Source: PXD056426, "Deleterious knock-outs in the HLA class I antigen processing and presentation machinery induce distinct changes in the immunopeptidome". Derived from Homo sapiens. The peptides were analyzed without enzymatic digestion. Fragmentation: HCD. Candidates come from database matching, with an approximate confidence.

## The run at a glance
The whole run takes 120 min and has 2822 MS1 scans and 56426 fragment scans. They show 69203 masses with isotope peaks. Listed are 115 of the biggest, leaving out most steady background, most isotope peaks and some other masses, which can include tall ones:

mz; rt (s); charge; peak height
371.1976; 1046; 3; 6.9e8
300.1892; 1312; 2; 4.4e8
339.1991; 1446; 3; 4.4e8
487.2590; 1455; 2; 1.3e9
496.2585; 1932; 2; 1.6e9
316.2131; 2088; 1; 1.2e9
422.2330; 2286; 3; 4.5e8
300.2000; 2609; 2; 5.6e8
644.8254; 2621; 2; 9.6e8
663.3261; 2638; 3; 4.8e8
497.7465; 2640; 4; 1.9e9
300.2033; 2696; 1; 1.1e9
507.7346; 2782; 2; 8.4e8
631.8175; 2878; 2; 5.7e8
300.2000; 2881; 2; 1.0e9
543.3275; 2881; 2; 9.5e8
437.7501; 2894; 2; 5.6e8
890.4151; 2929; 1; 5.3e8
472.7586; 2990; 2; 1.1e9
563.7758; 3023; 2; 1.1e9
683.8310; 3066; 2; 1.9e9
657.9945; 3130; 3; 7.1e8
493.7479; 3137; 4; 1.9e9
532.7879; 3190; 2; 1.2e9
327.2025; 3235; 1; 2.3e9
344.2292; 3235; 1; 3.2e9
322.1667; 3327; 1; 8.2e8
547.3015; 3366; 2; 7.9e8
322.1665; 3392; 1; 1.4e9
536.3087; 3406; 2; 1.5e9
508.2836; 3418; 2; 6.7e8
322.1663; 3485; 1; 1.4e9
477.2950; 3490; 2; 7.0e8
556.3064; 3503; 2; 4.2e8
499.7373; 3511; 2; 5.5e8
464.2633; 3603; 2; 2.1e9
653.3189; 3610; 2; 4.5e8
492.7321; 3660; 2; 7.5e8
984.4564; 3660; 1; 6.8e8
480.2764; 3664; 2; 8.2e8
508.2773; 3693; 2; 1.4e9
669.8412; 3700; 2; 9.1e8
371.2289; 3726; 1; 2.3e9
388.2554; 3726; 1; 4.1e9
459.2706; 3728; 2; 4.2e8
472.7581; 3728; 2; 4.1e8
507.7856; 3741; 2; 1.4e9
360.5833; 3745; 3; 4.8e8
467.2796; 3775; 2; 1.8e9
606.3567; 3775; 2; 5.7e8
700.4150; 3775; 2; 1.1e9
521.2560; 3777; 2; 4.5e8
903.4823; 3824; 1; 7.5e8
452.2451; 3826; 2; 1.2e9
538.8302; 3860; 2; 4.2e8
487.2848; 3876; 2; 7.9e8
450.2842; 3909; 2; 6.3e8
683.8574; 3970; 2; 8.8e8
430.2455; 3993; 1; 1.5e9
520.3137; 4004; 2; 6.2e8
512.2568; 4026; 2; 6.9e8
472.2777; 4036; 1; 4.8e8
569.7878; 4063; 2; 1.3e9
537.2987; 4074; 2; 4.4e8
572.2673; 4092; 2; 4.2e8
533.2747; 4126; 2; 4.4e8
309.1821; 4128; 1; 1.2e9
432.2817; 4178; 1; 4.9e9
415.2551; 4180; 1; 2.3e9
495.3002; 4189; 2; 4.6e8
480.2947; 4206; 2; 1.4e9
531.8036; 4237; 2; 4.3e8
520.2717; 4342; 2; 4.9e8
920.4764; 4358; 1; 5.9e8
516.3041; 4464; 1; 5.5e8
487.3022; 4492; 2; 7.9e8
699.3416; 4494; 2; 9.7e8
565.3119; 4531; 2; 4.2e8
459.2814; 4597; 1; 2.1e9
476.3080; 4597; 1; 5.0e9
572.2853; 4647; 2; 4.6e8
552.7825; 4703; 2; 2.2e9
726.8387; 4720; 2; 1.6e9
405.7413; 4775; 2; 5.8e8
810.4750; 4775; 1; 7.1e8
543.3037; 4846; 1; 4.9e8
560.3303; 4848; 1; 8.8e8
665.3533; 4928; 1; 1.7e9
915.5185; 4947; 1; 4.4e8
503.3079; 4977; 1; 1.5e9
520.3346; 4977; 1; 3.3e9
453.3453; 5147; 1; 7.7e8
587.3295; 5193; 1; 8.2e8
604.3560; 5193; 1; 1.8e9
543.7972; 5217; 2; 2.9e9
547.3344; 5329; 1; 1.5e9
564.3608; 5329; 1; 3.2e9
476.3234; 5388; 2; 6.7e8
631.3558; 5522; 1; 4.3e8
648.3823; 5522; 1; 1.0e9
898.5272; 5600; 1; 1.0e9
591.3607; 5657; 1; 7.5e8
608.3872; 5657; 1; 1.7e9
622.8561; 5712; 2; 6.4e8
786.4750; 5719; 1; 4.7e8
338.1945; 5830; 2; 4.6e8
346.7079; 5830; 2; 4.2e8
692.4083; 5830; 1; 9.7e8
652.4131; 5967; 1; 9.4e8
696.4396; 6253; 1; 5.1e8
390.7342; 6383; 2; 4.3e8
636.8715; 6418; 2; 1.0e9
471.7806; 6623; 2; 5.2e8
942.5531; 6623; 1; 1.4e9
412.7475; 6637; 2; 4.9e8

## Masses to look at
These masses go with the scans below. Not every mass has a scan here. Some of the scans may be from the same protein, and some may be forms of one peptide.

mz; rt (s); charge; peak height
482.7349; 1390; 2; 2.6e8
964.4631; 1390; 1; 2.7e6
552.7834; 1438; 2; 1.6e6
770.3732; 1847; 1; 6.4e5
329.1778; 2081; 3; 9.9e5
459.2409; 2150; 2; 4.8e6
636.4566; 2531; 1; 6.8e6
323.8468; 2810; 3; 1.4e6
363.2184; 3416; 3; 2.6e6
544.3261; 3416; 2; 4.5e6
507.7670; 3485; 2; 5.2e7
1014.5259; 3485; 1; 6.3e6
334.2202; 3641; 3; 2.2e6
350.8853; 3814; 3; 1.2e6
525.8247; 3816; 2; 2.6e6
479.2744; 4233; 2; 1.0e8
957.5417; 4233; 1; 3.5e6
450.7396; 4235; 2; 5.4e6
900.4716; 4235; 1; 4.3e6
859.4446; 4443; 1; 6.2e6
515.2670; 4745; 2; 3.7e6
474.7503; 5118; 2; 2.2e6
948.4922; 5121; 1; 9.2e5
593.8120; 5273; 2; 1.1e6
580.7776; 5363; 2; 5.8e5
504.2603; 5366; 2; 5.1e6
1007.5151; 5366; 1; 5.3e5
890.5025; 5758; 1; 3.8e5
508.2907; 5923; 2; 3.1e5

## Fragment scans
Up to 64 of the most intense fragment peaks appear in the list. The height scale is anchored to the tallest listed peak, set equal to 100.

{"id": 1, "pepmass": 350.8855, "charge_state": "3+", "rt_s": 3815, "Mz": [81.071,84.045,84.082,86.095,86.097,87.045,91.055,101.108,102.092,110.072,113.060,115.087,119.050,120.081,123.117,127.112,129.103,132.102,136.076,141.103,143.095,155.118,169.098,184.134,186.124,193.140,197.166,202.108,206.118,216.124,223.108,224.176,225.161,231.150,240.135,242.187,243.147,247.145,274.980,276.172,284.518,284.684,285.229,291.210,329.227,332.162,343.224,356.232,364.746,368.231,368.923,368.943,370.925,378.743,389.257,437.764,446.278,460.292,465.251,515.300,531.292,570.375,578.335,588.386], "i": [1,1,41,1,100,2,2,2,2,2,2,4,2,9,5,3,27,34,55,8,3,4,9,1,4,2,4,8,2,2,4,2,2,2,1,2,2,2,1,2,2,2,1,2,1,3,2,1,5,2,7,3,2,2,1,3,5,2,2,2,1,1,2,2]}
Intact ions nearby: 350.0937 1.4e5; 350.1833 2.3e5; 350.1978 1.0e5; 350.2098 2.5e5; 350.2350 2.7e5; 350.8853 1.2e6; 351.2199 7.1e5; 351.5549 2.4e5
Proposed sequence: KLFKAPAYI
Assignment confidence: confident, 99%
Protein: Rho GTPase-activating protein 19 (ARHGAP19, Q14CB8)
Identified fragments:
- 132.102: y1+
- 242.187: b2+
- 389.257: b3+
- 588.386: b5+
- 343.224: b6++
- 378.743: b7++
- 224.176: b2-H2O+
- 225.161: b2-NH3+
- 186.124: b3-H2O++
- 570.375: b5-H2O+
- 101.108: a1+
- 141.103: int. AP-CO
- 169.098: int. AP
- 240.135: int. APA
- 276.172: int. FK
- 332.162: int. PAY
- 368.231: int. KAPA
- 460.292: int. LFKA
- 84.082: immonium K-NH3
- 86.097: immonium L/I
- 120.081: immonium F
- 136.076: immonium Y

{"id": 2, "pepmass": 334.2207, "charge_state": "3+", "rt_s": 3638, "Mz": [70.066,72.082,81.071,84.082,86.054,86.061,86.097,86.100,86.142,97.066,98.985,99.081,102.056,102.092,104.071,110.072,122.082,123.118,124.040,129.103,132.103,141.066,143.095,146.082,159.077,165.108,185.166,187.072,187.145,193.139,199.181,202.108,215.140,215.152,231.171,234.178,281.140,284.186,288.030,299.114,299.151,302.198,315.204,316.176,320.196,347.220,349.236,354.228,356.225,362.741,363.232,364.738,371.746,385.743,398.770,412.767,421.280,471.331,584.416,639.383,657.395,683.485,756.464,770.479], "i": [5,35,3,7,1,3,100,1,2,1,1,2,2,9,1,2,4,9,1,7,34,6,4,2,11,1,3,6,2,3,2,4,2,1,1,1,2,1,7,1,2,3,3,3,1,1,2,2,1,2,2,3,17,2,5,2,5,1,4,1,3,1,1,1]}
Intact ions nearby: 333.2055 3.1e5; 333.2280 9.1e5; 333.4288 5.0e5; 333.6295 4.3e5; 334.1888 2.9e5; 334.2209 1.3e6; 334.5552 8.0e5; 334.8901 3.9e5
Proposed sequence: TLKNSLIVI
Assignment confidence: tentative, 40%
Next best: GEKKTLIVL - doubtful, 30%
Identified fragments (top candidate):
- 132.103: y1+
- 231.171: y2+
- 215.140: b2+
- 657.395: b6+
- 770.479: b7+
- 385.743: b7++
- 639.383: b6-H2O+
- 320.196: b6-H2O++
- 187.145: a2+
- 72.082: immonium V
- 84.082: immonium K-NH3
- 86.097: immonium L/I

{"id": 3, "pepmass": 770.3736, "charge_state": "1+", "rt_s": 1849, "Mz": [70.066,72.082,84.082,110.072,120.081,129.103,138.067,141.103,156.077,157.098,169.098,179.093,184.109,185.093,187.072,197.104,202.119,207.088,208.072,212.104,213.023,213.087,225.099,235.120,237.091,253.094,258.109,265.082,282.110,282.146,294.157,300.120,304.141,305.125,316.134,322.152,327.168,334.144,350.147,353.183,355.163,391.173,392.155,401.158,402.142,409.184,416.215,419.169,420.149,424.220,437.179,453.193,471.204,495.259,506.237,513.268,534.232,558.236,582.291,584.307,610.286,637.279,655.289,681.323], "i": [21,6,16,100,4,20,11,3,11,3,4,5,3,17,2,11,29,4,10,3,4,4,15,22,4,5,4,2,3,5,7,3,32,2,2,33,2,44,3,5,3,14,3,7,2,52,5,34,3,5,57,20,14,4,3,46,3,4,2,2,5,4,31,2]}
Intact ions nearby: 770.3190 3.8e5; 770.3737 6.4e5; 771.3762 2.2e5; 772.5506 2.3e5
Proposed sequence: GEAPPSAAA
Assignment confidence: fairly confident, 85%
Protein: Homeobox protein Hox-A13 (HOXA13, P31271)
Identified fragments:
- 416.215: y5+
- 513.268: y6+
- 584.307: y7+
- 187.072: b2+
- 258.109: b3+
- 355.163: b4+
- 610.286: b7+
- 681.323: b8+
- 495.259: y6-H2O+
- 327.168: a4+
- 582.291: a7+
- 70.066: immonium P

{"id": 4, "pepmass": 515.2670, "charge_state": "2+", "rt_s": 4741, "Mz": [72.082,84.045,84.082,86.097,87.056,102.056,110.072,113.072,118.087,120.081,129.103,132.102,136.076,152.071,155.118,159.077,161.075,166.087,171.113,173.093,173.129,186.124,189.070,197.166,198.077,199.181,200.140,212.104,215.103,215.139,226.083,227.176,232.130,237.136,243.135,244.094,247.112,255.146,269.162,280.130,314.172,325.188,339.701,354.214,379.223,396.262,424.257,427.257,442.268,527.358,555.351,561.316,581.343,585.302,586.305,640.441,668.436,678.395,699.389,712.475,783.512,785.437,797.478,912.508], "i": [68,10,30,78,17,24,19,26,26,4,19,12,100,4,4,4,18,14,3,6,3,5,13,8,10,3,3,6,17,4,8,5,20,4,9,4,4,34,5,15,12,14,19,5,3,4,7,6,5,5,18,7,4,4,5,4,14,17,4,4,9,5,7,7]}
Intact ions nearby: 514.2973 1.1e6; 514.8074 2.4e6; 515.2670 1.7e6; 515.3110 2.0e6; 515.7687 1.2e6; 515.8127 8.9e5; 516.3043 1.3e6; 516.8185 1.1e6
Proposed sequence: GMYPNLVHV
Assignment confidence: confident, 99%
Protein: 3'-5' RNA helicase YTHDC2 (YTHDC2, Q9H6S0)
Identified fragments:
- 118.087: y1+
- 255.146: y2+
- 354.214: y3+
- 581.343: y5+
- 678.395: y6+
- 339.701: y6++
- 189.070: b2+
- 237.136: y2-H2O+
- 161.075: a2+
- 212.104: int. PN
- 325.188: int. PNL
- 424.257: int. PNLV
- 561.316: int. PNLVH
- 72.082: immonium V
- 86.097: immonium L/I
- 87.056: immonium N
- 110.072: immonium H
- 136.076: immonium Y

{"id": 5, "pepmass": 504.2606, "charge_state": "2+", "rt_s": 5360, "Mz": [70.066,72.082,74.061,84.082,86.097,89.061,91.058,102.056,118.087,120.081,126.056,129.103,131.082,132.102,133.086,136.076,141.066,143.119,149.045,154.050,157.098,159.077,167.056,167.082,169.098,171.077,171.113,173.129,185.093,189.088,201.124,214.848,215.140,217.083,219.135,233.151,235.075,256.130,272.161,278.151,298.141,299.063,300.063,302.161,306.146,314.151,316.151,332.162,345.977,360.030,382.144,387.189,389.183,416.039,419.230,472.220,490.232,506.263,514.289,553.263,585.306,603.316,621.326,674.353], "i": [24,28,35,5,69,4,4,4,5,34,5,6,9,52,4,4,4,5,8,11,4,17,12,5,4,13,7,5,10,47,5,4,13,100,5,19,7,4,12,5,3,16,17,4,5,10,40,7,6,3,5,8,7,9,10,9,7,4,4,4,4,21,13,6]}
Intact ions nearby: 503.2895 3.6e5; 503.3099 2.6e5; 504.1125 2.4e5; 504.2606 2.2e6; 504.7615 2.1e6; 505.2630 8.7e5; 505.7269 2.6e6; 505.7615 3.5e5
Proposed sequence: SEVAPSFGTL
Assignment confidence: confident, 99%
Protein: Nucleoporin NUP188 (NUP188, Q5SRE5)
Identified fragments:
- 132.102: y1+
- 233.151: y2+
- 621.326: y6+
- 217.083: b2+
- 316.151: b3+
- 387.189: b4+
- 215.140: y2-H2O+
- 272.161: y3-H2O+
- 419.230: y4-H2O+
- 506.263: y5-H2O+
- 603.316: y6-H2O+
- 674.353: y7-H2O+
- 298.141: b3-H2O+
- 553.263: b6-H2O+
- 189.088: a2+
- 131.082: int. GT-CO
- 141.066: int. GT-H2O
- 143.119: int. VA-CO
- 157.098: int. PS-CO
- 159.077: int. GT
- 167.082: int. PS-H2O
- 169.098: int. AP
- 171.113: int. VA
- 185.093: int. PS
- 256.130: int. APS
- 306.146: int. FGT
- 314.151: int. PSF-H2O
- 332.162: int. PSF
- 389.183: int. PSFG
- 490.232: int. PSFGT
- 70.066: immonium P
- 72.082: immonium V
- 74.061: immonium T
- 86.097: immonium L/I
- 102.056: immonium E
- 120.081: immonium F

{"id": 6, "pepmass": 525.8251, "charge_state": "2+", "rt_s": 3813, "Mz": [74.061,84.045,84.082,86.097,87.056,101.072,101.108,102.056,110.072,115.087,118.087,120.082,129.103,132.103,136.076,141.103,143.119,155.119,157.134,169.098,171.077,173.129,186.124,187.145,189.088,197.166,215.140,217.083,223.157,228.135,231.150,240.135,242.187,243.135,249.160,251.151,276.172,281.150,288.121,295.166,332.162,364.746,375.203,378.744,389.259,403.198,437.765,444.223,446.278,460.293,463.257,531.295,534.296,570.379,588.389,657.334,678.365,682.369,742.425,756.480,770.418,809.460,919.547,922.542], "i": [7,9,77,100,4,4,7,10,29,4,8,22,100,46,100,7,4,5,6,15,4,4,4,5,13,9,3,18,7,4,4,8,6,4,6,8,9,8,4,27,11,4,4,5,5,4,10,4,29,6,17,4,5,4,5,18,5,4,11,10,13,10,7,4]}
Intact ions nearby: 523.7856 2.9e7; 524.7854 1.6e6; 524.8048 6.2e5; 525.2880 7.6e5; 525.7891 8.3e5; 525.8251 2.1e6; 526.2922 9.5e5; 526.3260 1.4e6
Same neutral mass as scan 1, in a different charge state and at about the same time. Shared peaks include that scan's b2+, b3+, b5+, b7++ and y1+.
Proposed sequence: KLFKAPAYI
Assignment confidence: confident, 99%
Protein: Rho GTPase-activating protein 19 (ARHGAP19, Q14CB8)
Identified fragments:
- 132.103: y1+
- 295.166: y2+
- 463.257: y4+
- 534.296: y5+
- 809.460: y7+
- 922.542: y8+
- 242.187: b2+
- 389.259: b3+
- 588.389: b5+
- 756.480: b7+
- 378.744: b7++
- 919.547: b8+
- 570.379: b5-H2O+
- 101.108: a1+
- 141.103: int. AP-CO
- 169.098: int. AP
- 240.135: int. APA
- 276.172: int. FK
- 332.162: int. PAY
- 403.198: int. APAY
- 460.293: int. LFKA
- 84.082: immonium K-NH3
- 86.097: immonium L/I
- 120.082: immonium F
- 136.076: immonium Y

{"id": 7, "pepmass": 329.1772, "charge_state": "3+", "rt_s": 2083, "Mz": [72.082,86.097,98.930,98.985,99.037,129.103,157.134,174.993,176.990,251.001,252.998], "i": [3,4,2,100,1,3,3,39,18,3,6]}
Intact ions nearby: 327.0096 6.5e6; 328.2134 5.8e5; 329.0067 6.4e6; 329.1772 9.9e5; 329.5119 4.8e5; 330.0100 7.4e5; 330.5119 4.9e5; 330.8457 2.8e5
Proposed sequence: ALM[+15.9949]DHGVKV
Assignment confidence: tentative, 60%
Protein: Amyloid protein-binding protein 2 (APPBP2, Q92624), if the peptide is right
Identified fragments:
- 157.134: a2+
- 72.082: immonium V
- 86.097: immonium L/I

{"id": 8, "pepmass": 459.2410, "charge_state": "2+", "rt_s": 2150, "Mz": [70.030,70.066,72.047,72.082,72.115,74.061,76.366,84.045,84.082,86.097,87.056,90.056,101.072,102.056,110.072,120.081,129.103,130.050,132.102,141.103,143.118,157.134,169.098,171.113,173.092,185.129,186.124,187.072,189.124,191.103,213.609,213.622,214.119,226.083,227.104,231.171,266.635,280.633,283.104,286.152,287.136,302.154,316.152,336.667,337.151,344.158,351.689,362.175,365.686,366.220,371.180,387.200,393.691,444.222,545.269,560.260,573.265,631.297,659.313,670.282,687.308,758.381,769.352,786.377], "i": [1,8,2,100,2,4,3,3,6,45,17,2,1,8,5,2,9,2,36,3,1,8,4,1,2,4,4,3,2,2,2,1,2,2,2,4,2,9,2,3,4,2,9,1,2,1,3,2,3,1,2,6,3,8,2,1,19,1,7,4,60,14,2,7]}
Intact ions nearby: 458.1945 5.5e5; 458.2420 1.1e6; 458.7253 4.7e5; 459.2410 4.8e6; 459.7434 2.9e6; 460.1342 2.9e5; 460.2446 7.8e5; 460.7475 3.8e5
Proposed sequence: RETGENVL
Assignment confidence: confident, 98%
Protein: Bifunctional UDP-N-acetylglucosamine 2-epimerase/N-acetylmannosamine kinase (GNE, Q9Y223)
Identified fragments:
- 132.102: y1+
- 231.171: y2+
- 286.152: b2+
- 387.200: b3+
- 444.222: b4+
- 573.265: b5+
- 287.136: b5++
- 687.308: b6+
- 344.158: b6++
- 786.377: b7+
- 393.691: b7++
- 213.609: b4-H2O++
- 670.282: b6-NH3+
- 769.352: b7-NH3+
- 545.269: a5+
- 659.313: a6+
- 758.381: a7+
- 186.124: int. NV-CO
- 187.072: int. GE
- 214.119: int. NV
- 72.082: immonium V
- 74.061: immonium T
- 84.045: immonium E-H2O
- 86.097: immonium L/I
- 87.056: immonium N
- 102.056: immonium E

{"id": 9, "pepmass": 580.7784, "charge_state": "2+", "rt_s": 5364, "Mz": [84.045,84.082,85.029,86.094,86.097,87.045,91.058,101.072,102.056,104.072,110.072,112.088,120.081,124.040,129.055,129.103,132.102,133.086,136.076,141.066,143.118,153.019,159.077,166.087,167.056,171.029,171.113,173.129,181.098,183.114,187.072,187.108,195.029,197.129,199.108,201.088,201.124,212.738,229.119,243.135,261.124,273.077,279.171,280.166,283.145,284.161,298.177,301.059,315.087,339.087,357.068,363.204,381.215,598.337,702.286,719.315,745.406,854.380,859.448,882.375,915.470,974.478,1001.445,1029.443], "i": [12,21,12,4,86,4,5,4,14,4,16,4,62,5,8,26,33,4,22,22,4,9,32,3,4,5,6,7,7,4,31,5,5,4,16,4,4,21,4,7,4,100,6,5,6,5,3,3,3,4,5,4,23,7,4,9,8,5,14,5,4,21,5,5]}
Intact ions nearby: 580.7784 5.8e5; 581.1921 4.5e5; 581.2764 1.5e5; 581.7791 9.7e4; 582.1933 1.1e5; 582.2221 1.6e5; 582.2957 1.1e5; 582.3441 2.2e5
Proposed sequence: GEDNFRYFL
Assignment confidence: confident, 99%
Protein: Leucine-rich repeat-containing protein 14 (LRRC14, Q15048)
Identified fragments:
- 132.102: y1+
- 279.171: y2+
- 598.337: y4+
- 745.406: y5+
- 859.448: y6+
- 974.478: y7+
- 187.072: b2+
- 719.315: b6+
- 882.375: b7+
- 1029.443: b8+
- 702.286: b6-NH3+
- 159.077: a2+
- 854.380: a7+
- 1001.445: a8+
- 84.045: immonium E-H2O
- 86.097: immonium L/I
- 102.056: immonium E
- 112.088: immonium R-NH3
- 120.081: immonium F
- 136.076: immonium Y

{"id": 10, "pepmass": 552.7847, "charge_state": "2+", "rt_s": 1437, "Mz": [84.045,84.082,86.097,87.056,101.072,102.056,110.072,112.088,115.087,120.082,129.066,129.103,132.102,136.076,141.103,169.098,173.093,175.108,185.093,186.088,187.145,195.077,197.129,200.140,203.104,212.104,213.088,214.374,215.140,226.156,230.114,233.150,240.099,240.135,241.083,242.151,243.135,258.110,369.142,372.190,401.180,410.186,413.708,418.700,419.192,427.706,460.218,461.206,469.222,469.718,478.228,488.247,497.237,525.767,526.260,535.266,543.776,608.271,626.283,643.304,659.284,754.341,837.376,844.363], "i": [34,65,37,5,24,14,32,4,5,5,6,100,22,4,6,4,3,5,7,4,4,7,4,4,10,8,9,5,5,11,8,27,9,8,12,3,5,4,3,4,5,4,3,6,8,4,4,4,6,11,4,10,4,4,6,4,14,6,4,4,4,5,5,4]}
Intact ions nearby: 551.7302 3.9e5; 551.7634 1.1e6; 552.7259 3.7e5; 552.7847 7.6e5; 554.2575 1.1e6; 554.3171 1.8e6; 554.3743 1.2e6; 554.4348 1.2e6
Proposed sequence: QEEKQQTTL
Assignment confidence: confident, 99%
Protein: 3'-5' RNA helicase YTHDC2 (YTHDC2, Q9H6S0)
Identified fragments:
- 132.102: y1+
- 233.150: y2+
- 258.110: b2+
- 643.304: b5+
- 215.140: y2-H2O+
- 240.099: b2-H2O+
- 241.083: b2-NH3+
- 369.142: b3-H2O+
- 497.237: b4-H2O+
- 626.283: b5-NH3+
- 754.341: b6-NH3+
- 427.706: b7-H2O++
- 478.228: b8-H2O++
- 101.072: a1+
- 230.114: a2+
- 543.776: parent-H2O++
- 84.045: immonium E-H2O
- 84.082: immonium K-NH3
- 86.097: immonium L/I
- 102.056: immonium E

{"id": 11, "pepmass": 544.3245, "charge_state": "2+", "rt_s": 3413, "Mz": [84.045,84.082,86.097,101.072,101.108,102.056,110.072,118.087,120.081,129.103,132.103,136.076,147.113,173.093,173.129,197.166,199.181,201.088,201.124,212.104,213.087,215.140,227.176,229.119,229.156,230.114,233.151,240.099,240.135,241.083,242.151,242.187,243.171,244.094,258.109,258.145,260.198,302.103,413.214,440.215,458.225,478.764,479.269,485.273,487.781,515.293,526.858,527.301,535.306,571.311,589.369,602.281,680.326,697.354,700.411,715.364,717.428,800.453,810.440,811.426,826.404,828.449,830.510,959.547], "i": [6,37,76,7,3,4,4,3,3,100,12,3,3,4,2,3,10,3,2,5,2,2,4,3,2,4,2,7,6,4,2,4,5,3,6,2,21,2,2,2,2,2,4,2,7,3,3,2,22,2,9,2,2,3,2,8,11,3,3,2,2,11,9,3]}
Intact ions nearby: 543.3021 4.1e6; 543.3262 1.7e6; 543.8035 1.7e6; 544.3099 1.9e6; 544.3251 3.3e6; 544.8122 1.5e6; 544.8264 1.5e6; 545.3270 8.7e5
Proposed sequence: KEQESLIKL
Assignment confidence: confident, 98%
Protein: Intermembrane lipid transfer protein VPS13D (VPS13D, Q5THJ4)
Identified fragments:
- 132.103: y1+
- 260.198: y2+
- 959.547: y8+
- 258.145: b2+
- 602.281: b5+
- 715.364: b6+
- 828.449: b7+
- 242.187: y2-H2O+
- 243.171: y2-NH3+
- 240.135: b2-H2O+
- 697.354: b6-H2O+
- 810.440: b7-H2O+
- 811.426: b7-NH3+
- 101.108: a1+
- 800.453: a7+
- 458.225: int. QESL
- 84.045: immonium E-H2O
- 84.082: immonium K-NH3
- 86.097: immonium L/I
- 101.072: immonium Q
- 102.056: immonium E

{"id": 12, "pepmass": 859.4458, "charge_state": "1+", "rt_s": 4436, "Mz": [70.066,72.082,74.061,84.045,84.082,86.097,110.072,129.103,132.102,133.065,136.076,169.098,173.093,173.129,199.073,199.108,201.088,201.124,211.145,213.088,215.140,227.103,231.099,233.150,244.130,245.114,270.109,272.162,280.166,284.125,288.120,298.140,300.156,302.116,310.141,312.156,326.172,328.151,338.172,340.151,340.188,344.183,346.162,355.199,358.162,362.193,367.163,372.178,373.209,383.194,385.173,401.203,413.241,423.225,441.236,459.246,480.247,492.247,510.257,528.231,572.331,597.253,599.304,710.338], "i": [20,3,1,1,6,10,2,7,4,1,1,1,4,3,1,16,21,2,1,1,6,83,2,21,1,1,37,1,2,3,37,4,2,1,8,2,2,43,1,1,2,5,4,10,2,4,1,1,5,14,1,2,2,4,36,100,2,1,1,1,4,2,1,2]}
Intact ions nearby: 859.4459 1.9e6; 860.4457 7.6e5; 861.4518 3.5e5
Proposed sequence: AESLPETL
Assignment confidence: confident, 99%
Protein: Cytoplasmic dynein 1 light intermediate chain 2 (DYNC1LI2, O43237)
Identified fragments:
- 132.102: y1+
- 233.150: y2+
- 362.193: y3+
- 459.246: y4+
- 572.331: y5+
- 201.088: b2+
- 288.120: b3+
- 401.203: b4+
- 215.140: y2-H2O+
- 344.183: y3-H2O+
- 441.236: y4-H2O+
- 383.194: b4-H2O+
- 480.247: b5-H2O+
- 710.338: b7-H2O+
- 173.093: a2+
- 373.209: a4+
- 173.129: int. SL-CO
- 199.108: int. PE-CO
- 201.124: int. SL
- 211.145: int. LP
- 213.088: int. ET-H2O
- 227.103: int. PE
- 231.099: int. ET
- 310.141: int. PET-H2O
- 328.151: int. PET
- 340.188: int. LPE
- 70.066: immonium P
- 74.061: immonium T
- 84.045: immonium E-H2O
- 86.097: immonium L/I

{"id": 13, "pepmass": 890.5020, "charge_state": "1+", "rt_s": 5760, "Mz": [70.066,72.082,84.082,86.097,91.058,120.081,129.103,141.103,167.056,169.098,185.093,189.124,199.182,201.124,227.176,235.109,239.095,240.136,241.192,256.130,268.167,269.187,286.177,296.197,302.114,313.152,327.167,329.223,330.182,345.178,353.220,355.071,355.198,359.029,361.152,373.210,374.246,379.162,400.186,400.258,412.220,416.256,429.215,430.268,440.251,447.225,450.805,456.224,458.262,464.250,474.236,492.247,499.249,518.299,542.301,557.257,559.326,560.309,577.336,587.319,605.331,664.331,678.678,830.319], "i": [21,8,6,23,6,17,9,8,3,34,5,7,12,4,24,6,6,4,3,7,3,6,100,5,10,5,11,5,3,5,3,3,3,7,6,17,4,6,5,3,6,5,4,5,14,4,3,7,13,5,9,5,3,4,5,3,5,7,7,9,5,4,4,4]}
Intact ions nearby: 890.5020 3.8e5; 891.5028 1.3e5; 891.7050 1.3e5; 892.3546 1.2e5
Proposed sequence: LLFSGSPAV
Assignment confidence: confident, 99%
Protein: Rho GTPase-activating protein 19 (ARHGAP19, Q14CB8)
Identified fragments:
- 189.124: y2+
- 286.177: y3+
- 373.210: y4+
- 664.331: y7+
- 227.176: b2+
- 374.246: b3+
- 518.299: b5+
- 605.331: b6+
- 268.167: y3-H2O+
- 355.198: y4-H2O+
- 412.220: y5-H2O+
- 499.249: y6-H2O+
- 587.319: b6-H2O+
- 199.182: a2+
- 577.336: a6+
- 141.103: int. PA-CO
- 169.098: int. PA
- 185.093: int. SP
- 235.109: int. FS
- 256.130: int. SPA
- 313.152: int. GSPA
- 379.162: int. FSGS
- 70.066: immonium P
- 72.082: immonium V
- 86.097: immonium L/I
- 120.081: immonium F

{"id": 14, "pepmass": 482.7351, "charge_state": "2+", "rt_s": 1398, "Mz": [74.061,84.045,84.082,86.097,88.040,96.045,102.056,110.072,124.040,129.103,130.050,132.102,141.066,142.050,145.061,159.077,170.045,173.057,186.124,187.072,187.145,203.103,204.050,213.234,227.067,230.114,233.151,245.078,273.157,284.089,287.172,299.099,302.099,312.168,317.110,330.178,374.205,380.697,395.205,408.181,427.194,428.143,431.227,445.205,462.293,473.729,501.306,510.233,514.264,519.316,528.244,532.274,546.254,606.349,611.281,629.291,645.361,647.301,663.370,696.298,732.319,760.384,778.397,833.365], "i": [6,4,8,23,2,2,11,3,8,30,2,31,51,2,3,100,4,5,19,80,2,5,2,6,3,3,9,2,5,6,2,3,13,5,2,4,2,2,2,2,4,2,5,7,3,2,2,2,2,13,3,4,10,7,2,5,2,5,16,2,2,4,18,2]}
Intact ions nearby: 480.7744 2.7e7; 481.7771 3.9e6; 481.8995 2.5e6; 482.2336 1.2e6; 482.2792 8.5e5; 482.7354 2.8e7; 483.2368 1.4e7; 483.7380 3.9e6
Proposed sequence: GEDGSGKTTL
Assignment confidence: confident, 99%
Protein: Cytoplasmic dynein 1 light intermediate chain 2 (DYNC1LI2, O43237)
Identified fragments:
- 132.102: y1+
- 233.151: y2+
- 462.293: y4+
- 519.316: y5+
- 606.349: y6+
- 663.370: y7+
- 778.397: y8+
- 187.072: b2+
- 302.099: b3+
- 732.319: b8+
- 833.365: b9+
- 501.306: y5-H2O+
- 645.361: y7-H2O+
- 760.384: y8-H2O+
- 380.697: y8-H2O++
- 284.089: b3-H2O+
- 428.143: b5-H2O+
- 408.181: b9-H2O++
- 159.077: a2+
- 473.729: parent-H2O++
- 145.061: int. GS
- 173.057: int. DG
- 186.124: int. GK
- 203.103: int. TT
- 227.067: int. ED-H2O
- 245.078: int. ED
- 273.157: int. SGK
- 287.172: int. GKT
- 317.110: int. DGSG
- 330.178: int. GSGK
- 374.205: int. SGKT
- 74.061: immonium T
- 84.045: immonium E-H2O
- 84.082: immonium K-NH3
- 86.097: immonium L/I
- 88.040: immonium D
- 102.056: immonium E

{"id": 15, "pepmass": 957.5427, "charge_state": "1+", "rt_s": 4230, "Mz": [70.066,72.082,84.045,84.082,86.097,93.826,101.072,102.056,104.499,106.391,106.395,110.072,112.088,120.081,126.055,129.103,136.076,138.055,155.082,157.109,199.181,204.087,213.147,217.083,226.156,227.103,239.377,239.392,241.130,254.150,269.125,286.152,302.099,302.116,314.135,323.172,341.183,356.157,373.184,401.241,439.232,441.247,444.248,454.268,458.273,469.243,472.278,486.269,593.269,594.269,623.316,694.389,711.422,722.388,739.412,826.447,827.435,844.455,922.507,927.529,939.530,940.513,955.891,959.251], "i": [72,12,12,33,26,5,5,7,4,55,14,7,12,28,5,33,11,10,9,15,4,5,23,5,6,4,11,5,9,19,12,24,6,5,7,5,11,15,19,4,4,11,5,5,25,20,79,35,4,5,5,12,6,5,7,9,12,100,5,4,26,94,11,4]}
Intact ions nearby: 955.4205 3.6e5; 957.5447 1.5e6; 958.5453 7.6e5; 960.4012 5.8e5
Proposed sequence: RESIPGVSL
Assignment confidence: confident, 99%
Protein: Mitochondrial tRNA methylthiotransferase CDK5RAP1 (CDK5RAP1, Q96SZ6)
Identified fragments:
- 472.278: y5+
- 286.152: b2+
- 373.184: b3+
- 486.269: b4+
- 739.412: b7+
- 826.447: b8+
- 454.268: y5-H2O+
- 469.243: b4-NH3+
- 623.316: b6-NH3+
- 722.388: b7-NH3+
- 458.273: a4+
- 711.422: a7+
- 939.530: parent-H2O+
- 940.513: parent-NH3+
- 155.082: int. PG
- 217.083: int. ES
- 254.150: int. PGV
- 341.183: int. PGVS
- 70.066: immonium P
- 72.082: immonium V
- 84.045: immonium E-H2O
- 86.097: immonium L/I
- 102.056: immonium E
- 112.088: immonium R-NH3

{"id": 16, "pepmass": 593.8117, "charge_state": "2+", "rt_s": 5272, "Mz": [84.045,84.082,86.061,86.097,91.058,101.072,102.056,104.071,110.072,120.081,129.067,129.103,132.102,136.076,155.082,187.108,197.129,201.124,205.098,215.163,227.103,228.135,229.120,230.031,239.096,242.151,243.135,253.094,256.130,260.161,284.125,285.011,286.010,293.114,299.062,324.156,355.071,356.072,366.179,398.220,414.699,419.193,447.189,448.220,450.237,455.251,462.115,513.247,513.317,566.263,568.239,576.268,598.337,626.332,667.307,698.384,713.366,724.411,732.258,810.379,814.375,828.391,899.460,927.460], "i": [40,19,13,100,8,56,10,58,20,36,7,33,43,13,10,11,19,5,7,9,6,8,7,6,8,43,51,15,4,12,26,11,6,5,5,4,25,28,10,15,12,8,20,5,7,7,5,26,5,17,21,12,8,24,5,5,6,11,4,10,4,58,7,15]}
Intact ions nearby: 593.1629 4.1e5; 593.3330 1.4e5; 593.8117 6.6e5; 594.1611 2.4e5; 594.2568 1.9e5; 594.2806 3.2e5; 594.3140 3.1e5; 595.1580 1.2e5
Proposed sequence: FLHDISDVQL
Assignment confidence: confident, 99%
Protein: Ceramide synthase 1 (CERS1, P27544)
Identified fragments:
- 132.102: y1+
- 260.161: y2+
- 398.220: b3+
- 513.247: b4+
- 626.332: b5+
- 713.366: b6+
- 828.391: b7+
- 414.699: b7++
- 927.460: b8+
- 242.151: y2-H2O+
- 243.135: y2-NH3+
- 810.379: b7-H2O+
- 598.337: a5+
- 899.460: a8+
- 366.179: int. LHD
- 84.045: immonium Q-NH3
- 86.097: immonium L/I
- 101.072: immonium Q
- 110.072: immonium H
- 120.081: immonium F

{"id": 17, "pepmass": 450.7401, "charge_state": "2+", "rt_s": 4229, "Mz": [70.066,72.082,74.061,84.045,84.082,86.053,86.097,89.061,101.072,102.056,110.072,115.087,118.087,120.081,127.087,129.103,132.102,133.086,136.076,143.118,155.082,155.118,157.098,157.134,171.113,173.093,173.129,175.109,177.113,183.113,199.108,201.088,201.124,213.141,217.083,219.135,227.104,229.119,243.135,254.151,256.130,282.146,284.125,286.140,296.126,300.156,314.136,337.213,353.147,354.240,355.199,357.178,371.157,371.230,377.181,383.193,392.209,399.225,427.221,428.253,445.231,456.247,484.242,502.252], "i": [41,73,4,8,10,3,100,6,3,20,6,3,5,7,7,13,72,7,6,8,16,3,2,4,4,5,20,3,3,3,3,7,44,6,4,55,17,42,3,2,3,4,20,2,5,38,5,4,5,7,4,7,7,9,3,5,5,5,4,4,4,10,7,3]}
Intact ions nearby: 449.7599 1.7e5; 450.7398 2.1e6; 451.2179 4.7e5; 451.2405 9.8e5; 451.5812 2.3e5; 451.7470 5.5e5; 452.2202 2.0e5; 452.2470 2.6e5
Proposed sequence: VEAVGPESL
Assignment confidence: confident, 99%
Protein: Rho family-interacting cell polarization regulator 1 (RIPOR1, Q6ZS17)
Identified fragments:
- 132.102: y1+
- 219.135: y2+
- 445.231: y4+
- 502.252: y5+
- 229.119: b2+
- 300.156: b3+
- 399.225: b4+
- 456.247: b5+
- 427.221: y4-H2O+
- 484.242: y5-H2O+
- 282.146: b3-H2O+
- 201.124: a2+
- 371.230: a4+
- 428.253: a5+
- 127.087: int. GP-CO
- 129.103: int. VG-CO
- 143.118: int. AV-CO
- 155.082: int. GP
- 157.098: int. VG
- 171.113: int. AV
- 173.093: int. EA-CO
- 199.108: int. PE-CO
- 201.088: int. EA
- 217.083: int. ES
- 227.104: int. PE
- 254.151: int. VGP
- 284.125: int. GPE
- 296.126: int. PES-H2O
- 314.136: int. PES
- 357.178: int. EAVG
- 371.157: int. GPES
- 383.193: int. VGPE
- 70.066: immonium P
- 72.082: immonium V
- 84.045: immonium E-H2O
- 86.097: immonium L/I
- 102.056: immonium E

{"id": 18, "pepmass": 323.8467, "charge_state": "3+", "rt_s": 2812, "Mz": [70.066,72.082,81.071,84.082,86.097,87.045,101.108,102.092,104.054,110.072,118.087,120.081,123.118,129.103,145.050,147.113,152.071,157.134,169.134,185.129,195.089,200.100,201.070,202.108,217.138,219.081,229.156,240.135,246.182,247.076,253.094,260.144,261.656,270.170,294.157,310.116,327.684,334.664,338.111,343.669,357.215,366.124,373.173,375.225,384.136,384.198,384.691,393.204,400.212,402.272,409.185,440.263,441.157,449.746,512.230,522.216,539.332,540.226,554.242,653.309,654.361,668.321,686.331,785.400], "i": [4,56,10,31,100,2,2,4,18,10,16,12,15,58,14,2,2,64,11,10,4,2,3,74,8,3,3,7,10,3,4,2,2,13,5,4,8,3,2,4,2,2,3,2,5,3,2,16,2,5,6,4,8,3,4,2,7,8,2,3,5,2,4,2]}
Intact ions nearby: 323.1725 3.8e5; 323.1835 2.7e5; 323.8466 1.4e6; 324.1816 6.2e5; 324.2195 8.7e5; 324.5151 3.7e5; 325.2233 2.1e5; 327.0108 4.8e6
Proposed sequence: ALMDHGVKV
Assignment confidence: confident, 99%
Protein: Amyloid protein-binding protein 2 (APPBP2, Q92624)
Identified fragments:
- 118.087: y1+
- 246.182: y2+
- 402.272: y4+
- 539.332: y5+
- 270.170: y5++
- 654.361: y6+
- 327.684: y6++
- 785.400: y7+
- 393.204: y7++
- 449.746: y8++
- 185.129: b2+
- 229.156: y2-NH3+
- 261.656: y5-NH3++
- 384.198: y7-H2O++
- 384.691: y7-NH3++
- 157.134: a2+
- 195.089: int. HG
- 219.081: int. MD-CO
- 247.076: int. MD
- 253.094: int. DH
- 294.157: int. HGV
- 310.116: int. DHG
- 384.136: int. MDH
- 409.185: int. DHGV
- 441.157: int. MDHG
- 72.082: immonium V
- 84.082: immonium K-NH3
- 86.097: immonium L/I
- 101.108: immonium K
- 104.054: immonium M
- 110.072: immonium H

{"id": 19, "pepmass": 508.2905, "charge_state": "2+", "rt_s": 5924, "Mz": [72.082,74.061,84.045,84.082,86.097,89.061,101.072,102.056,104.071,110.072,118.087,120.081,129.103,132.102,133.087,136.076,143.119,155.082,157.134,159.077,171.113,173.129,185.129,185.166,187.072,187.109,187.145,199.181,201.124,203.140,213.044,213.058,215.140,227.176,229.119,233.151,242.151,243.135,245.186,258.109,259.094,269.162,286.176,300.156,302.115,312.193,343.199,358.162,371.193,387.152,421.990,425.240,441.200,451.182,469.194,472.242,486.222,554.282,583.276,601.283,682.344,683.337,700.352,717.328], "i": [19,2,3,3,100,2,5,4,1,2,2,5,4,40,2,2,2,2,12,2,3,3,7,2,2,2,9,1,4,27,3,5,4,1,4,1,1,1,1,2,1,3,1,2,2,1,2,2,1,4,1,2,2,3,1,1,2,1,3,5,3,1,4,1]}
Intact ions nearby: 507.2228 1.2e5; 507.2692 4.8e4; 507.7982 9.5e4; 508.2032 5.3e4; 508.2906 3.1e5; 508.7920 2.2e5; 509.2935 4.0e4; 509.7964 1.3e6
Proposed sequence: TLQEEVIAL
Assignment confidence: confident, 99%
Protein: Nucleoporin NUP188 (NUP188, Q5SRE5)
Identified fragments:
- 132.102: y1+
- 203.140: y2+
- 215.140: b2+
- 343.199: b3+
- 472.242: b4+
- 601.283: b5+
- 700.352: b6+
- 185.129: y2-H2O+
- 583.276: b5-H2O+
- 682.344: b6-H2O+
- 74.061: a1+
- 187.145: a2+
- 201.124: int. EV-CO
- 229.119: int. EV
- 242.151: int. LQ
- 258.109: int. QE
- 259.094: int. EE
- 358.162: int. EEV
- 371.193: int. LQE
- 387.152: int. QEE
- 486.222: int. QEEV
- 72.082: immonium V
- 84.045: immonium E-H2O
- 86.097: immonium L/I
- 101.072: immonium Q
- 102.056: immonium E

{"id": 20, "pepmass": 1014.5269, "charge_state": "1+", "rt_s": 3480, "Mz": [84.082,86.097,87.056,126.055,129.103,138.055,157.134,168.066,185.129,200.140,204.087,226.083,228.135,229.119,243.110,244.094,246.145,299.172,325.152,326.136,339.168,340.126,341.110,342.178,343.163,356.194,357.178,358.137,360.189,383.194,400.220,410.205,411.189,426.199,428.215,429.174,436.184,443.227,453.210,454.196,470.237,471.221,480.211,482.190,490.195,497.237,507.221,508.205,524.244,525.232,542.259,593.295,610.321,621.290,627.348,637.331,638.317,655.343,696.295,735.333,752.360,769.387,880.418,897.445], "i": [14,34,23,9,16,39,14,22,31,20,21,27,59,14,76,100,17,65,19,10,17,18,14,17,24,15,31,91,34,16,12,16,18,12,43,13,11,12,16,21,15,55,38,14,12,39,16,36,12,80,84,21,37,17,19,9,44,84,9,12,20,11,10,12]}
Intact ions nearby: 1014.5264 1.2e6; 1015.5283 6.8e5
Proposed sequence: ALNENINQV
Assignment confidence: confident, 99%
Protein: Pantothenate kinase 2, mitochondrial (PANK2, Q9BZ23)
Identified fragments:
- 246.145: y2+
- 360.189: y3+
- 185.129: b2+
- 299.172: b3+
- 428.215: b4+
- 542.259: b5+
- 655.343: b6+
- 769.387: b7+
- 897.445: b8+
- 228.135: y2-H2O+
- 342.178: y3-H2O+
- 410.205: b4-H2O+
- 411.189: b4-NH3+
- 524.244: b5-H2O+
- 525.232: b5-NH3+
- 637.331: b6-H2O+
- 638.317: b6-NH3+
- 752.360: b7-NH3+
- 880.418: b8-NH3+
- 157.134: a2+
- 400.220: a4+
- 627.348: a6+
- 339.168: int. LNE-H2O
- 340.126: int. NEN-H2O
- 356.194: int. INQ
- 357.178: int. LNE
- 358.137: int. NEN
- 470.237: int. NINQ
- 471.221: int. LNEN
- 86.097: immonium L/I
- 87.056: immonium N

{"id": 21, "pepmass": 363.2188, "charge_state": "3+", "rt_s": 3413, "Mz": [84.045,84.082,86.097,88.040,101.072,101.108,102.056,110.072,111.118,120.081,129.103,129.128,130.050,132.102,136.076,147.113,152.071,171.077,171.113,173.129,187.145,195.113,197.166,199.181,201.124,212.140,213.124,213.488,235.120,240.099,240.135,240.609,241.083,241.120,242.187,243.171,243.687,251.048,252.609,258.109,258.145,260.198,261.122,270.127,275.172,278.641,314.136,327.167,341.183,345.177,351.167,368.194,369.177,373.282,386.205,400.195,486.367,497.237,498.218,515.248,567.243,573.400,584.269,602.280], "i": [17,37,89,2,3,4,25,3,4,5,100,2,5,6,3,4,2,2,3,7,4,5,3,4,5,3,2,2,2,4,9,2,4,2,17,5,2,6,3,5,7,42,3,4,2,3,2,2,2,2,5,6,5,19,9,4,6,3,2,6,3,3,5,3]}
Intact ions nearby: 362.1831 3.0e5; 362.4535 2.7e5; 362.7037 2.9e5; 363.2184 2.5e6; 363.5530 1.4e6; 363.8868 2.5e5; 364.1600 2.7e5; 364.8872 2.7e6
The same neutral mass as scan 11, at another charge and at about the same time. Shared peaks include that scan's b2+, b5+, y1+ and y2+.
Proposed sequence: KEQESLIKL
Assignment confidence: confident, 99%
Protein: Intermembrane lipid transfer protein VPS13D (VPS13D, Q5THJ4)
Identified fragments:
- 132.102: y1+
- 260.198: y2+
- 373.282: y3+
- 187.145: y3++
- 486.367: y4+
- 243.687: y4++
- 573.400: y5+
- 258.145: b2+
- 386.205: b3+
- 515.248: b4+
- 602.280: b5+
- 242.187: y2-H2O+
- 243.171: y2-NH3+
- 240.135: b2-H2O+
- 241.120: b2-NH3+
- 368.194: b3-H2O+
- 369.177: b3-NH3+
- 497.237: b4-H2O+
- 498.218: b4-NH3+
- 584.269: b5-H2O+
- 101.108: a1+
- 173.129: int. SL-CO
- 201.124: int. SL
- 240.099: int. EQ-H2O
- 258.109: int. EQ
- 84.045: immonium E-H2O
- 84.082: immonium K-NH3
- 86.097: immonium L/I
- 101.072: immonium Q
- 102.056: immonium E

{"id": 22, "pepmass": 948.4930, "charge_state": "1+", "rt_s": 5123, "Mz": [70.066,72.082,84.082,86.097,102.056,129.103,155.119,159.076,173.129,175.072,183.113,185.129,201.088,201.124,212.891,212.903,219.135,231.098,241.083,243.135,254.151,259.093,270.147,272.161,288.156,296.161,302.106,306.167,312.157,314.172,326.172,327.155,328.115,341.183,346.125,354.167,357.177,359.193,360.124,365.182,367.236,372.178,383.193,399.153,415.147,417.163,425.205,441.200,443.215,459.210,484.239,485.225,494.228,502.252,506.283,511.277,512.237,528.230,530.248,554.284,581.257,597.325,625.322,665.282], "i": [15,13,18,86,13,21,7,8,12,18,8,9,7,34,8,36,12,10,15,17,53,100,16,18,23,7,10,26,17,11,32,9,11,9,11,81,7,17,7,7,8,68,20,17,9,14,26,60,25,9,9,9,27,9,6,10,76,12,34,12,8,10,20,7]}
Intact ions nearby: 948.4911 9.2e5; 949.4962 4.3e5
Proposed sequence: EEIASISSL
Assignment confidence: confident, 99%
Protein: Rab GTPase-binding effector protein 1 (RABEP1, Q15276)
Identified fragments:
- 219.135: y2+
- 306.167: y3+
- 506.283: y5+
- 259.093: b2+
- 372.178: b3+
- 443.215: b4+
- 530.248: b5+
- 201.124: y2-H2O+
- 288.156: y3-H2O+
- 425.205: b4-H2O+
- 512.237: b5-H2O+
- 625.322: b6-H2O+
- 102.056: a1+
- 231.098: a2+
- 502.252: a5+
- 254.151: int. IAS-H2O
- 272.161: int. IAS
- 296.161: int. EIA-H2O
- 314.172: int. EIA
- 359.193: int. ASIS
- 86.097: immonium L/I

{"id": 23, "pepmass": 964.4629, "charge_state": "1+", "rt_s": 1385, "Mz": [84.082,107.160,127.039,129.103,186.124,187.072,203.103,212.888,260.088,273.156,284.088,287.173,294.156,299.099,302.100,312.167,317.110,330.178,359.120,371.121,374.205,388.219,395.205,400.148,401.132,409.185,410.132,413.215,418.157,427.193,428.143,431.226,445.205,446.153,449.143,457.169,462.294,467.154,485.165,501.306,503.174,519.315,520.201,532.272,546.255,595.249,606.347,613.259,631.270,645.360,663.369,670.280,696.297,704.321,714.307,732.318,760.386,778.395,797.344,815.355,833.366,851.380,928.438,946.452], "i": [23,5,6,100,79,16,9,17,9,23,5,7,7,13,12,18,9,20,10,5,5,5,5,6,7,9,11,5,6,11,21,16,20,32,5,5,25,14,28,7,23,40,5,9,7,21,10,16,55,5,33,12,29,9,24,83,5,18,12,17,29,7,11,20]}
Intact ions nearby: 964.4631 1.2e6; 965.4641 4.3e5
Same neutral mass as scan 14, in a different charge state and at about the same time. The peaks in common include that scan's b3+, b8+, b9+, y4+, y5+, y6+, y7+ and y8+.
Proposed sequence: GEDGSGKTTL
Assignment confidence: confident, 99%
Protein: Cytoplasmic dynein 1 light intermediate chain 2 (DYNC1LI2, O43237)
Identified fragments:
- 462.294: y4+
- 519.315: y5+
- 606.347: y6+
- 663.369: y7+
- 778.395: y8+
- 187.072: b2+
- 302.100: b3+
- 359.120: b4+
- 446.153: b5+
- 503.174: b6+
- 631.270: b7+
- 732.318: b8+
- 833.366: b9+
- 501.306: y5-H2O+
- 645.360: y7-H2O+
- 760.386: y8-H2O+
- 428.143: b5-H2O+
- 485.165: b6-H2O+
- 613.259: b7-H2O+
- 714.307: b8-H2O+
- 815.355: b9-H2O+
- 418.157: a5+
- 704.321: a8+
- 946.452: parent-H2O+
- 186.124: int. GK
- 203.103: int. TT
- 260.088: int. DGS
- 273.156: int. SGK
- 287.173: int. GKT
- 317.110: int. DGSG
- 330.178: int. GSGK
- 374.205: int. SGKT
- 388.219: int. GKTT
- 84.082: immonium K-NH3

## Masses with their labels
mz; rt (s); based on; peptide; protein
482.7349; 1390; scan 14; GEDGSGKTTL; DYNC1LI2
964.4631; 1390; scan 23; GEDGSGKTTL; DYNC1LI2
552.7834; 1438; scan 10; QEEKQQTTL; YTHDC2
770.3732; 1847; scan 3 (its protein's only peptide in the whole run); GEAPPSAAA; HOXA13 (rests on one peptide)
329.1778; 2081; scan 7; ALM[+15.9949]DHGVKV (uncertain); APPBP2, if the peptide is right
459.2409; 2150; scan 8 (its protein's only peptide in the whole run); RETGENVL; GNE (rests on one peptide)
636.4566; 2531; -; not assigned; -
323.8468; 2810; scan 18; ALMDHGVKV; APPBP2
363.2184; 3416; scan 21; KEQESLIKL; VPS13D
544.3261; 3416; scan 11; KEQESLIKL; VPS13D
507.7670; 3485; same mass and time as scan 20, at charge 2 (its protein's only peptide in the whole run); ALNENINQV; PANK2 (rests on one peptide)
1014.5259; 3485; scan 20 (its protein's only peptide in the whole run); ALNENINQV; PANK2 (rests on one peptide)
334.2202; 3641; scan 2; TLKNSLIVI (only a guess); -
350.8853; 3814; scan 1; KLFKAPAYI; ARHGAP19
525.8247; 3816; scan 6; KLFKAPAYI; ARHGAP19
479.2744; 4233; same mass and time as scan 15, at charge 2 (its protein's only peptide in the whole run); RESIPGVSL; CDK5RAP1 (rests on one peptide)
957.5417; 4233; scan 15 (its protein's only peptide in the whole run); RESIPGVSL; CDK5RAP1 (rests on one peptide)
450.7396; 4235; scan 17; VEAVGPESL; RIPOR1
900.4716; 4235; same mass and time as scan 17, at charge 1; VEAVGPESL; RIPOR1
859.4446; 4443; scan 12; AESLPETL; DYNC1LI2
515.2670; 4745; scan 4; GMYPNLVHV; YTHDC2
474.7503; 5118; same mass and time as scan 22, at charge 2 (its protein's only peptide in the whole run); EEIASISSL; RABEP1 (rests on one peptide)
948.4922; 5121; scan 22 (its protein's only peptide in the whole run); EEIASISSL; RABEP1 (rests on one peptide)
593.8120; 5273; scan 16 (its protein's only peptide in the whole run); FLHDISDVQL; CERS1 (rests on one peptide)
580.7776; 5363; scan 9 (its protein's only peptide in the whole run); GEDNFRYFL; LRRC14 (rests on one peptide)
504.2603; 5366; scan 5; SEVAPSFGTL; NUP188
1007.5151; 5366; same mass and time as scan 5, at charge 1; SEVAPSFGTL; NUP188
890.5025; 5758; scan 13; LLFSGSPAV; ARHGAP19
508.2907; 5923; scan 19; TLQEEVIAL; NUP188

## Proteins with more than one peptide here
- Scans 1, 6 and 13: 2 peptides of Rho GTPase-activating protein 19 (ARHGAP19, Q14CB8). These scans cover residues 306-314 and 465-473 of its 494 residues.
- Scans 4 and 10: 2 peptides of 3'-5' RNA helicase YTHDC2 (YTHDC2, Q9H6S0). These scans cover residues 403-411 and 978-986 of its 1430 residues.
- Scans 5 and 19: 2 peptides of Nucleoporin NUP188 (NUP188, Q5SRE5). These scans cover residues 1237-1245 and 1601-1610 of its 1749 residues.
- Scans 12, 14 and 23: 2 peptides of Cytoplasmic dynein 1 light intermediate chain 2 (DYNC1LI2, O43237). These scans cover residues 61-70 and 125-132 of its 492 residues.